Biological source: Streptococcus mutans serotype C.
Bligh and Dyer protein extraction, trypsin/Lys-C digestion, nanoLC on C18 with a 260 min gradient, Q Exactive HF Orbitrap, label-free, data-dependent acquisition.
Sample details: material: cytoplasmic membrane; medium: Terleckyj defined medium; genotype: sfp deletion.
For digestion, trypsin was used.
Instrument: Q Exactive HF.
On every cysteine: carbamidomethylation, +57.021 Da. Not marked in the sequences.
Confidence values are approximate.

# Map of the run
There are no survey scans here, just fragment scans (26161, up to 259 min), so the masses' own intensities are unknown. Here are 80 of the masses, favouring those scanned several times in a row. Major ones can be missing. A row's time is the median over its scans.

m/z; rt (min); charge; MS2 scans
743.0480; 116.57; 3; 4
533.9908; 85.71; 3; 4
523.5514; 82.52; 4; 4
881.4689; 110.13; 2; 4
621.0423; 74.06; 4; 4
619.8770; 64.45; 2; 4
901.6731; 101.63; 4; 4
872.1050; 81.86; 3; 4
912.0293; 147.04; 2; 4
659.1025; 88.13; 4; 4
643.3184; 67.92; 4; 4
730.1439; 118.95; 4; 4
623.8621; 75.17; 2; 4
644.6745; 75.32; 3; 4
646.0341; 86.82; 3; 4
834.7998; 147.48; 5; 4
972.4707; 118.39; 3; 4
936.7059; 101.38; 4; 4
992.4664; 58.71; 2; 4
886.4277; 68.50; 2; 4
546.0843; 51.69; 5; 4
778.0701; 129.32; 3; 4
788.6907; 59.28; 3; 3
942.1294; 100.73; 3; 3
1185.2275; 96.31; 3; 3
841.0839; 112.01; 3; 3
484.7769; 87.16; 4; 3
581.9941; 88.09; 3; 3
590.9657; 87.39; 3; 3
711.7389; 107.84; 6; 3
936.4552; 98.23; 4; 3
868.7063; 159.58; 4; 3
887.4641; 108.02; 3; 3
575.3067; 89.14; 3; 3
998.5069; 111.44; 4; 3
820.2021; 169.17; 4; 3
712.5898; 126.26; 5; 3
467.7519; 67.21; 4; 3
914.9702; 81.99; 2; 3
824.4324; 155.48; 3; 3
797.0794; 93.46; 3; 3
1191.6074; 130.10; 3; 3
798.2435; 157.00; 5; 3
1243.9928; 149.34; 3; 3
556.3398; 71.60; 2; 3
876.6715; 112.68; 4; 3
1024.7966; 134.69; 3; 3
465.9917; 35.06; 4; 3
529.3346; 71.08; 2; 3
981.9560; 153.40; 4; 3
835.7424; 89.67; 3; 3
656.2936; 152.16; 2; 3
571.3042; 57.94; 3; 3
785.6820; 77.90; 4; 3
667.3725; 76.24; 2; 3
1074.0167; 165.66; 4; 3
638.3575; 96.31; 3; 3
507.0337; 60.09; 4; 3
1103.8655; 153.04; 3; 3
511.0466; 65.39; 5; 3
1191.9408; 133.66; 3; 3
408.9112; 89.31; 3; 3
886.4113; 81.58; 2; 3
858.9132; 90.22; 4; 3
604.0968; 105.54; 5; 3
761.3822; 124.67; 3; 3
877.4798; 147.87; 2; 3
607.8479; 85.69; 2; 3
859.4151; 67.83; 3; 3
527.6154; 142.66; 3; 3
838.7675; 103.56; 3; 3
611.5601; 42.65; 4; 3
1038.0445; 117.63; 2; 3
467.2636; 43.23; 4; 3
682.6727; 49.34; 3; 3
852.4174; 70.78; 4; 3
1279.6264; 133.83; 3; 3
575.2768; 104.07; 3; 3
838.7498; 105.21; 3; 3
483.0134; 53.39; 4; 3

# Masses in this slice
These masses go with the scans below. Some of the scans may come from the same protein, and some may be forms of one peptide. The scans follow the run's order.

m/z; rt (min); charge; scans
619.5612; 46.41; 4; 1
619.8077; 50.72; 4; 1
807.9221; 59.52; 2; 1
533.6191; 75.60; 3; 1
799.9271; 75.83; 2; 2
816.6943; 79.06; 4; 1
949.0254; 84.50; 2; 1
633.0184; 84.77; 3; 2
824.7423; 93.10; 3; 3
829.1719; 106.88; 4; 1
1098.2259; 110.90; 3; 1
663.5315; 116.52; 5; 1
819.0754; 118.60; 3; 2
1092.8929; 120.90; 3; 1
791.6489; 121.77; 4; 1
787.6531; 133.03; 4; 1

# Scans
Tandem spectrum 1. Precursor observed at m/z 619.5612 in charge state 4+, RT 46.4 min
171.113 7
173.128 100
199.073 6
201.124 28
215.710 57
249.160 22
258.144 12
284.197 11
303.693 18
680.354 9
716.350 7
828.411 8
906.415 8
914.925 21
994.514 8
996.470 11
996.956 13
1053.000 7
Possible peptides:
#1 TVGILYSSSEDNSKSQVEEFKK (prob. 90%)
Peak identities: 173.128: a2; 201.124: b2; 914.925: y16++; 258.144: b3; 284.197: internal GIL; 996.470: y17++; 680.354: y5; 994.514: y8; 906.415: y16-NH3++; 171.113: internal GI; 1053.000: y18++

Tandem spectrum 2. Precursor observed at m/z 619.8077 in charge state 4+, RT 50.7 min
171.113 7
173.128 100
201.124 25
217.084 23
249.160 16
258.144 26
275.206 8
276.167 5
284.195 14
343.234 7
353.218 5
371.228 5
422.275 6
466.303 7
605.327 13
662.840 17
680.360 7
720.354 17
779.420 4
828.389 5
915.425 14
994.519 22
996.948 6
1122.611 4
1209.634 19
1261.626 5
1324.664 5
Relative to scan 1, this peptide measures about 0.99 Da heavier. Shared peaks include scan 1's b2, b3, y5 and y8. Moved by the same mass, divided by the ion's charge: that scan's y16++ to 915.425, y17++ to 996.948.
Possible peptides:
#1 TVGILYSSSEDN(deam)SKSQVEEFKK (prob. 99%)
Peak identities: 173.128: a2; 258.144: b3; 201.124: b2; 994.519: y8; 1209.634: y10; 720.354: y12++; 662.840: y11++; 284.195: internal GIL; 915.425: y16++; 605.327: y10++; 275.206: y2; 171.113: internal GI; 680.360: y5; 343.234: a4; 466.303: b5-H2O; 996.948: y17++; 422.275: y3; 353.218: b4-H2O; 371.228: b4; 1324.664: y11; 276.167: internal FK; 828.389: y14++; 779.420: y6; 1122.611: y9

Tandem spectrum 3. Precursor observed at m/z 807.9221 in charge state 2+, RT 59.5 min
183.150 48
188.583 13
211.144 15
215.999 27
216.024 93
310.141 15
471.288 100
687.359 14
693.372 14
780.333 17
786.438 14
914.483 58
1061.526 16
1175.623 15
Possible peptides:
#1 ETPIIM(ox)GAVTDPVGAK (prob. 90%)
Peak identities: 471.288: y5; 914.483: y10; 1061.526: y11; 310.141: b3-H2O; 211.144: internal PI; 687.359: y7; 786.438: y8

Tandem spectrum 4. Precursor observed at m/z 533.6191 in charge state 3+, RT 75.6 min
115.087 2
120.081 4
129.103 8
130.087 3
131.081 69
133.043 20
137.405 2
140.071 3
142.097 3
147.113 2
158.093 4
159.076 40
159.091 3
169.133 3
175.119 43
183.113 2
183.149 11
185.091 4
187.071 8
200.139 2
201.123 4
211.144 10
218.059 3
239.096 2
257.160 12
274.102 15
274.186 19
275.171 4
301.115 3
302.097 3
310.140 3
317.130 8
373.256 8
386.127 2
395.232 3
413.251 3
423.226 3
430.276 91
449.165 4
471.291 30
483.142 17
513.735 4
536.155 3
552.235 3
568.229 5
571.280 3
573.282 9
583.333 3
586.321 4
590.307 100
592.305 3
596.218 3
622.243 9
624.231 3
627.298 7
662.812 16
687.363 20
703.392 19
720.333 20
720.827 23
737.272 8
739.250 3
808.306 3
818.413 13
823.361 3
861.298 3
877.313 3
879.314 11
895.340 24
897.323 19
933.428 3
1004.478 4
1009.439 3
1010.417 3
Possible peptides:
#1 ETPIIMGAVTDPVGAK (prob. 90%)
Peak identities: 471.291: y5; 687.363: y7; 257.160: y3-H2O; 129.103: y1-H2O; 586.321: y6; 201.123: y2-NH3; 275.171: y3; 423.226: b4-H2O; 130.087: y1-NH3; 310.140: b3-H2O; 147.113: y1; 200.139: y2-H2O

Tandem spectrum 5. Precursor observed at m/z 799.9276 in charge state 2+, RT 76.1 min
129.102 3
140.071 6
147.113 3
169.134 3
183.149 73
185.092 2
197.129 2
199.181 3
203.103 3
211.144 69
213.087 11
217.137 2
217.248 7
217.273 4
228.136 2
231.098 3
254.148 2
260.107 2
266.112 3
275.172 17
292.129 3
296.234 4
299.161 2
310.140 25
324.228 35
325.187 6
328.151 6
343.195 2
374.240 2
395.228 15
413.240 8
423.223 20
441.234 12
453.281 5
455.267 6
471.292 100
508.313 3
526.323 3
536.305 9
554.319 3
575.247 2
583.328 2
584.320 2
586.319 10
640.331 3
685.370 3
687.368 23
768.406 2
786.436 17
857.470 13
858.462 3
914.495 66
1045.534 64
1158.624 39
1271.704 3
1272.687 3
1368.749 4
The same neutral mass as scan 4, in a different charge state and at about the same time. Shared peaks include scan 4's y1, y3, y5, y6 and y7.
Possible peptides:
#1 ETPIIMGAVTDPVGAK (prob. 99%)
Peak identities: 471.292: y5; 183.149: internal PI-CO; 211.144: internal PI; 914.495: y10; 1045.534: y11; 1158.624: y12; 324.228: internal PII; 310.140: b3-H2O; 687.368: y7; 423.223: b4-H2O; 275.172: y3; 786.436: y8; 857.470: y9; 441.234: b4; 213.087: b2-H2O; 586.319: y6; 536.305: b5-H2O; 413.240: a4; 325.187: internal PVGA; 455.267: internal PIIM; 328.151: b3; 1368.749: y14; 147.113: y1; 1271.704: y13; 554.319: b5; 129.102: y1-H2O; 203.103: a2; 169.134: internal PV-CO; 231.098: b2; 526.323: a5; 583.328: internal PIIMGA; 374.240: y4; 197.129: internal PV; 260.107: internal MGA; 228.136: internal GAV; 254.148: internal PVG

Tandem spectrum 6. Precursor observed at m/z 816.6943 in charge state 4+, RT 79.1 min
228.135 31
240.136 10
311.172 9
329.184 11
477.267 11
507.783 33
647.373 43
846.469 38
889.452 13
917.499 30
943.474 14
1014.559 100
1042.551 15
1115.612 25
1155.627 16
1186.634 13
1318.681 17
Possible peptides:
#1 VQTMSQTLVNHKNDVLVGIATPAAQGLASATK (prob. 90%)
Peak identities: 1014.559: y11; 647.373: y7; 846.469: y9; 507.783: y11++; 228.135: b2; 917.499: y10; 1115.612: y12; 1186.634: y13; 889.452: b8; 329.184: b3; 477.267: y5; 240.136: internal PAA; 311.172: b3-H2O

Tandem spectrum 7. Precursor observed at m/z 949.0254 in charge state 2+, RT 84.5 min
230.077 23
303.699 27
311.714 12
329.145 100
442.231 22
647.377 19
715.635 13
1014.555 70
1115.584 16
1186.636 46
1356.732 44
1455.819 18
Relative to scan 6, the neutral mass is about 1366.71 Da lighter. Recurring here: scan 6's y7, y11 and y13.
Possible peptides:
#1 NDVLVGIATPAAQGLASATK (prob. 90%)
Peak identities: 329.145: b3; 1014.555: y11; 1186.636: y13; 1356.732: y15; 230.077: b2; 442.231: b4; 647.377: y7; 1455.819: y16; 1115.584: y12

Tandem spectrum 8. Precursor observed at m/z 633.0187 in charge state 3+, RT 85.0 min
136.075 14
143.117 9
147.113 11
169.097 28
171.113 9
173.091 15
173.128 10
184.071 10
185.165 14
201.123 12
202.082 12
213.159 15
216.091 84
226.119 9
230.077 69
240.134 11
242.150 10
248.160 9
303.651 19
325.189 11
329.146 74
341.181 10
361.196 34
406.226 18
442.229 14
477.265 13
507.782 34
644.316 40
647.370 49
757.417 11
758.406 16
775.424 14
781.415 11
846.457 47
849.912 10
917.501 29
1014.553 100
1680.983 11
Same neutral mass as scan 7, at another charge. Recurring here: that scan's b2, b3, b4, y7 and y11.
Possible peptides:
#1 NDVLVGIATPAAQGLASATK (prob. 99%)
Peak identities: 1014.553: y11; 329.146: b3; 230.077: b2; 647.370: y7; 846.457: y9; 507.782: y11++; 917.501: y10; 169.097: internal PA; 406.226: y4; 758.406: y8-NH3; 173.091: internal AT; 213.159: internal VL; 442.229: b4; 185.165: internal VL-CO; 775.424: y8; 477.265: y5; 202.082: a2; 147.113: y1; 757.417: y8-H2O; 240.134: internal PAA; 242.150: internal GIA; 341.181: internal ATPA; 171.113: internal GI; 248.160: y2; 143.117: internal GI-CO

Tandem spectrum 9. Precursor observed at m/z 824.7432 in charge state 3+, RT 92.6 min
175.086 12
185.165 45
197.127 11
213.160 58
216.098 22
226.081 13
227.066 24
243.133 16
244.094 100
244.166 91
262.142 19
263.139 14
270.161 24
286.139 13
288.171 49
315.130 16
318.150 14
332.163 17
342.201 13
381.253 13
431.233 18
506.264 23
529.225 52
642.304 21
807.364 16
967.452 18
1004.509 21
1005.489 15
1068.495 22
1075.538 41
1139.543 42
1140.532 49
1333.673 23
Possible peptides:
#1 VLEYSVPSTNEIATTM(ox)NVMLDK selected as M+1 (prob. 85%)
Peak identities: 213.160: b2; 529.225: internal PSTNE; 185.165: a2; 1139.543: y10; 1075.538: y10-CH4SO; 506.264: y4; 1068.495: y9; 1004.509: y9-CH4SO; 262.142: y2; 967.452: y8; 342.201: b3; 286.139: internal PST

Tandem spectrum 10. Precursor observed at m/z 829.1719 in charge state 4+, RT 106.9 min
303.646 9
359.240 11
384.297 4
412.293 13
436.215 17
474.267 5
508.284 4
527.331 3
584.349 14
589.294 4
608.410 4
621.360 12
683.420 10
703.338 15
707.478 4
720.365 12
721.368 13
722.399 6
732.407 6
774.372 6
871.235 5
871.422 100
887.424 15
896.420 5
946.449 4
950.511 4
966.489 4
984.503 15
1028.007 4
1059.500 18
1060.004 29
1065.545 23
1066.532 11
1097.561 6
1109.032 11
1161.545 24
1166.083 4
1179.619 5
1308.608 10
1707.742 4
Possible peptides:
#1 KLGIPVVAM(ox)VDTNADPDDIDVIIPANDDAIR with a sodium ion in place of a proton (+21.982 Da) (unlocalised) (prob. 40%)
Peak identities: 871.422: y8; 1060.004: b20++ M+1; 1059.500: b20++; 436.215: y8++; 703.338: y6; 984.503: y9; 887.424: y16++; 412.293: b4; 359.240: y3; 1109.032: b21++; 774.372: y7; 474.267: y4; 1179.619: y11-NH3; 707.478: b7; 384.297: a4; 966.489: y9-H2O; 589.294: y5; 608.410: b6

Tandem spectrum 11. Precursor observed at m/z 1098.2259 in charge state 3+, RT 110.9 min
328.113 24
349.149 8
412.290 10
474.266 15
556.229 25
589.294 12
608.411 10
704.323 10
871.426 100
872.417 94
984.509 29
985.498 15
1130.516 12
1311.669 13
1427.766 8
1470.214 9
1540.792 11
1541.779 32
Possible peptides:
#1 KLGIPVVAM(ox)VDTN(deam)ADPDDIDVIIPANDDAIR (prob. 55%)
#2 KLGIPVVAM(ox)VDTNADPDDIDVIIPANDDAIR selected as M+1 (prob. 15%)
#3 KLGIPVVAM(ox)VDTNADPDDIDVIIPAN(deam)DDAIR (prob. 5%)
Peak identities for the leading candidate: 871.426: y8; 1541.779: b15; 984.509: y9; 328.113: internal DPD; 474.266: y4; 589.294: y5; 608.411: b6; 412.290: b4

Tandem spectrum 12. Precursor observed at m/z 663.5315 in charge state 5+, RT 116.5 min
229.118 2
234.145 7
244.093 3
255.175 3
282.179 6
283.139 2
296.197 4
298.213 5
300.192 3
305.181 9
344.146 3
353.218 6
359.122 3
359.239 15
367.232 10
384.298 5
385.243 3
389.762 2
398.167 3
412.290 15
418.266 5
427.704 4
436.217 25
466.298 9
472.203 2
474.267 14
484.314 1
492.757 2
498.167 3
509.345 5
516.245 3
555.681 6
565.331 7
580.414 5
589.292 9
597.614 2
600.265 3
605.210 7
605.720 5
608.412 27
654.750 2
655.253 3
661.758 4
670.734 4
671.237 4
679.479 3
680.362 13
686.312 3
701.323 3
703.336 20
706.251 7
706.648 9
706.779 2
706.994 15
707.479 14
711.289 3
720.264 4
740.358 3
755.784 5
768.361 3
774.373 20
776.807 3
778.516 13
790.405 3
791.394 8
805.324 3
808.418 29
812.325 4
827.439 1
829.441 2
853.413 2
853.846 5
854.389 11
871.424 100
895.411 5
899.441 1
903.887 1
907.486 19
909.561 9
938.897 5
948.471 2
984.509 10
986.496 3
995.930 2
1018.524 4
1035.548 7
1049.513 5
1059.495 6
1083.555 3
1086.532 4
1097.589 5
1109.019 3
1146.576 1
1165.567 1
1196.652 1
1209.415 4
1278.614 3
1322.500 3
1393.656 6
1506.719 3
Possible peptides:
#1 KLGIPVVAMVDTNADPDDIDVIIPANDDAIR, carrying a calcium ion in place of two protons (+37.947 Da) at an undetermined site (prob. 90%)
Peak identities: 871.424: y8; 608.412: b6; 436.217: y8++; 703.336: y6; 774.373: y7; 412.290: b4; 359.239: y3; 474.267: y4; 707.479: b7; 778.516: b8; 854.389: y8-NH3; 367.232: internal GIPV; 984.509: y9; 589.292: y5; 909.561: b9; 282.179: b3-NH3; 1059.495: b20++; 580.414: a6; 384.298: a4; 895.411: y16++; 1097.589: y10; 509.345: b5; 296.197: b6-NH3++; 427.704: y8-NH3++; 1109.019: b21++; 686.312: y6-NH3; 255.175: b5++; 344.146: internal DID; 398.167: internal NADP; 389.762: b8++; 853.413: y8-H2O; 283.139: internal PAN; 492.757: y9++; 229.118: internal DI; 1196.652: y11; 1165.567: b22++

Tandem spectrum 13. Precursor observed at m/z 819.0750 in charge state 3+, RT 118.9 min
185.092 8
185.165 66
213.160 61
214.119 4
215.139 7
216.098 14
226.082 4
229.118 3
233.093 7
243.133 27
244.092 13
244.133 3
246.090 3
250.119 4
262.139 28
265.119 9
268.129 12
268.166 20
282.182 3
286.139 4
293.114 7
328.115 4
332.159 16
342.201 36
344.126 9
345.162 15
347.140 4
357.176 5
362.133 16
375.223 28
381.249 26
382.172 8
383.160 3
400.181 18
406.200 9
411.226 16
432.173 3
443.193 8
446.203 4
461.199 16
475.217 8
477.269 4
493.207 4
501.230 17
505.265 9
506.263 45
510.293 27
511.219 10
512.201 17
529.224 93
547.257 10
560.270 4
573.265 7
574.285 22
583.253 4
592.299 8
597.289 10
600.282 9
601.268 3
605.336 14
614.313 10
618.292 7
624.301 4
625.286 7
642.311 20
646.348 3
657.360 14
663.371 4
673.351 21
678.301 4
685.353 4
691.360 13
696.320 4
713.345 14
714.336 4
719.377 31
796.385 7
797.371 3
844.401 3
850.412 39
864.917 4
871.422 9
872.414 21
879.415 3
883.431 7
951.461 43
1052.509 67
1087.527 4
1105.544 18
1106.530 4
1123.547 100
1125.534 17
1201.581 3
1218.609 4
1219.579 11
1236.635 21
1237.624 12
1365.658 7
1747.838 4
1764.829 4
Possible peptides:
#1 VLEYSVPSTNEIATTMNVMLDK (prob. 99%)
Peak identities: 1123.547: y10; 529.224: internal PSTNE; 1052.509: y9; 185.165: a2; 213.160: b2; 506.263: y4; 951.461: y8; 850.412: y7; 342.201: b3; 719.377: y6; 262.139: y2; 375.223: y3; 243.133: internal LE; 574.285: b5-H2O; 673.351: b6-H2O; 1236.635: y11; 642.311: internal PSTNEI; 1105.544: y10-H2O; 400.181: internal PSTN; 216.098: internal TN; 605.336: y5; 691.360: b6; 244.092: internal NE; 268.129: internal PST-H2O; 1219.579: b11; 265.119: internal EY-CO; 505.265: b4; 592.299: b5; 185.092: internal PS; 293.114: internal EY; 1365.658: y12; 215.139: internal LE-CO; 233.093: internal TM; 357.176: internal NEI; 1218.609: y11-H2O; 347.140: internal TMN; 1106.530: y10-NH3; 477.269: a4; 286.139: internal PST; 446.203: internal TMNV; 226.082: internal NE-H2O; 214.119: internal NV; 1764.829: y16; 663.371: a6; 1747.838: y16-NH3; 229.118: internal LD; 246.090: internal MN; 1201.581: b11-H2O; 432.173: internal STNE

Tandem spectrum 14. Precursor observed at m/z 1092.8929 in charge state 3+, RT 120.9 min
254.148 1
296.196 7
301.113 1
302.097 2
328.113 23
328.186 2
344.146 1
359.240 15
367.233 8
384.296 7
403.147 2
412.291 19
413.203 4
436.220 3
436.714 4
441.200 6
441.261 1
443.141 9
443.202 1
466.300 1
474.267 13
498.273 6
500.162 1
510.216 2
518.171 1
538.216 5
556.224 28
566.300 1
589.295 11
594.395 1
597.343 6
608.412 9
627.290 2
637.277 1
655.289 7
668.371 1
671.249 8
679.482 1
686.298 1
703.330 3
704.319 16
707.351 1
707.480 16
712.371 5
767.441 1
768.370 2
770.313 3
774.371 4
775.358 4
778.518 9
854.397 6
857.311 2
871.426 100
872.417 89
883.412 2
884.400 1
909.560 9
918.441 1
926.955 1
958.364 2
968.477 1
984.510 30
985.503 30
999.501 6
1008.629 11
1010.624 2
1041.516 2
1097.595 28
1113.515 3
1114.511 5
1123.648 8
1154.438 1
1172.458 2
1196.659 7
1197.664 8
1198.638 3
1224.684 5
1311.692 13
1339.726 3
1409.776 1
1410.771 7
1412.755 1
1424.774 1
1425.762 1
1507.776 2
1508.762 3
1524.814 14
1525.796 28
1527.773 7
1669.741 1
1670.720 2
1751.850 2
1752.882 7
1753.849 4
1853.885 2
Against scan 12, the neutral mass is about 36.96 Da lighter. Shared peaks include scan 12's y5, y6, y7, y8, y8++, y9, y10 and y11.
Possible peptides:
#1 KLGIPVVAMVDTN(deam)ADPDDIDVIIPANDDAIR (prob. 98%)
Peak identities: 871.426: y8; 984.510: y9; 556.224: internal PDDID; 1525.796: b15; 1097.595: y10; 328.113: internal DPD; 412.291: b4; 707.480: b7; 359.240: y3; 1311.692: y12; 474.267: y4; 1008.629: b10; 589.295: y5; 778.518: b8; 909.560: b9; 608.412: b6; 443.141: internal DPDD; 1197.664: y11 M+1; 367.233: internal GIPV; 1123.648: b11; 1410.771: b14; 296.196: b6-NH3++; 655.289: internal PDDIDV; 1196.659: y11; 384.296: a4; 441.200: internal PDDI; 597.343: internal PVVAMV; 854.397: y8-NH3; 498.273: internal PVVAM; 1224.684: b12; 774.371: y7; 436.220: y8++; 1339.726: b13; 1508.762: b15-NH3; 703.330: y6; 1507.776: b15-H2O; 302.097: internal N(deam)AD; 328.186: internal IDV; 403.147: internal DTN(deam)A; 679.482: a7; 918.441: b18-NH3++; 926.955: b18++; 344.146: internal DDI; 1424.774: y13; 301.113: internal AND

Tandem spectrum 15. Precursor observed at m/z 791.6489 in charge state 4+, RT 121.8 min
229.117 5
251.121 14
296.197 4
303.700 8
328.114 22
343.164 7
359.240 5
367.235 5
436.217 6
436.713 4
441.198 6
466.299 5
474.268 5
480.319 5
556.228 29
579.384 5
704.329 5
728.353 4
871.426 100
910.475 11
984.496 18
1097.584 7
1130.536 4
Compared with scan 14, this peptide measures about 113.09 Da lighter. Shared peaks include scan 14's y3, y4, y8, y8++, y9 and y10.
Possible peptides:
#1 LGIPVVAM(ox)VDTNADPDDIDVIIPANDDAIR (prob. 60%)
Peak identities: 871.426: y8; 556.228: internal PDDID; 328.114: internal DPD; 984.496: y9; 343.164: y6-H2O++; 1097.584: y10; 436.217: y8++; 441.198: internal PDDI; 480.319: b5; 474.268: y4; 229.117: internal DI; 359.240: y3; 579.384: b6; 367.235: internal GIPV; 296.197: internal PVV

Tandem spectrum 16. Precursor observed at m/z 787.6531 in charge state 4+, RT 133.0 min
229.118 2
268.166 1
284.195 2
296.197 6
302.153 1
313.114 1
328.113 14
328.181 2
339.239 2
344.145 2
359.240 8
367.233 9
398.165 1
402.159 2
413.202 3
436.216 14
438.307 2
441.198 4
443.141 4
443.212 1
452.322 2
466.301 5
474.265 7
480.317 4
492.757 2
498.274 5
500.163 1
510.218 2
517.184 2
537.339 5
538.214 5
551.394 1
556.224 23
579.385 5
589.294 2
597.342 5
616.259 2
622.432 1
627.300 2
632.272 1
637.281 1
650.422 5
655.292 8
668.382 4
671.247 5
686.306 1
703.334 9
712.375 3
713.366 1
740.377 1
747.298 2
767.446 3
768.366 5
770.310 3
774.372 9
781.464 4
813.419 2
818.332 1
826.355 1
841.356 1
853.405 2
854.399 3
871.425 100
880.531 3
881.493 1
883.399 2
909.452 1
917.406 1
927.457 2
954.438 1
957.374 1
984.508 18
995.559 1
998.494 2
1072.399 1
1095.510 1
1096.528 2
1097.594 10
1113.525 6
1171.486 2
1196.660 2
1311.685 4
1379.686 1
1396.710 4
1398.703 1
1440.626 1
Compared with scan 14, this peptide measures about 129.07 Da lighter. Recurring here: scan 14's y6, y7, y8, y8++, y9, y10, y11 and y12. Moved by the same mass: that scan's b15 to 1396.710 (b14 here).
Possible peptides:
#1 LGIPVVAMVDTNADPDDIDVIIPANDDAIR (prob. 99%)
Peak identities: 871.425: y8; 556.224: internal PDDID; 984.508: y9; 436.216: y8++; 328.113: internal DPD; 1097.594: y10; 703.334: y6; 367.233: internal GIPV; 774.372: y7; 655.292: internal PDDIDV; 359.240: y3; 474.265: y4; 296.197: internal PVV; 597.342: internal PVVAMV; 498.274: internal PVVAM; 579.385: b6; 650.422: b7; 480.317: b5; 443.141: internal DPDD; 781.464: b8; 441.198: internal PDDI; 1311.685: y12; 1396.710: b14; 880.531: b9; 854.399: y8-NH3; 1196.660: y11; 284.195: b3; 402.159: internal DTNA; 452.322: a5; 492.757: y9++; 589.294: y5; 344.145: internal DDI; 229.118: internal DI; 995.559: b10; 551.394: a6; 1379.686: b14-NH3; 302.153: internal VAM; 268.166: internal GIP; 398.165: internal NADP; 443.212: internal DIDV; 686.306: y6-NH3

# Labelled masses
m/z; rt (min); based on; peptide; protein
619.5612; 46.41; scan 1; TVGILYSSSEDNSKSQVEEFKK; ABC transporter substrate-binding protein (A0AAX1K2Z9)
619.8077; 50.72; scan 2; TVGILYSSSEDN(deam)SKSQVEEFKK; ABC transporter substrate-binding protein (A0AAX1K2Z9)
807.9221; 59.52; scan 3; ETPIIM(ox)GAVTDPVGAK; ABC transporter substrate-binding protein (A0AAX1K2Z9)
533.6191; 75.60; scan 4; ETPIIMGAVTDPVGAK; ABC transporter substrate-binding protein (A0AAX1K2Z9)
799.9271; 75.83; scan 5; ETPIIMGAVTDPVGAK; ABC transporter substrate-binding protein (A0AAX1K2Z9)
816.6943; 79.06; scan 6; VQTMSQTLVNHKNDVLVGIATPAAQGLASATK; ABC transporter substrate-binding protein (A0AAX1K2Z9)
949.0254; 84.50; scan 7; NDVLVGIATPAAQGLASATK; ABC transporter substrate-binding protein (A0AAX1K2Z9)
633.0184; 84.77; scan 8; NDVLVGIATPAAQGLASATK; ABC transporter substrate-binding protein (A0AAX1K2Z9)
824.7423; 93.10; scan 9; VLEYSVPSTNEIATTM(ox)NVMLDK selected as M+1; ABC transporter substrate-binding protein (A0AAX1K2Z9)
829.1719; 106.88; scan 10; KLGIPVVAM(ox)VDTNADPDDIDVIIPANDDAIR with a sodium ion in place of a proton (+21.982 Da); the site is not settled (only a guess); rpsB, if the peptide is right
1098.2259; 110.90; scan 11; KLGIPVVAM(ox)VDTN(deam)ADPDDIDVIIPANDDAIR (uncertain); rpsB, if the peptide is right
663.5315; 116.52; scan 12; KLGIPVVAMVDTNADPDDIDVIIPANDDAIR and a calcium ion in place of two protons (+37.947 Da), position not fixed by the fragments; rpsB
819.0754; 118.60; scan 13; VLEYSVPSTNEIATTMNVMLDK; ABC transporter substrate-binding protein (A0AAX1K2Z9)
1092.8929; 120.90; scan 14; KLGIPVVAMVDTN(deam)ADPDDIDVIIPANDDAIR; rpsB
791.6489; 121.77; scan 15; LGIPVVAM(ox)VDTNADPDDIDVIIPANDDAIR (uncertain); rpsB, if the peptide is right
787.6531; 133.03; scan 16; LGIPVVAMVDTNADPDDIDVIIPANDDAIR; rpsB

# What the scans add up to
- Scans 1, 2, 3, 4, 5, 6, 7, 8, 9 and 13: 5 peptides of ABC transporter substrate-binding protein (IGS65_001420, A0AAX1K2Z9). These scans cover residues 87-134, 171-192 and 201-222 of its 333 residues.
- Scans 12, 14 and 16: 2 peptides of Small ribosomal subunit protein uS2 (rpsB, Q8DS11). These scans cover residues 178-208 of its 261 residues. Scans 10, 11 and 15 may belong here too.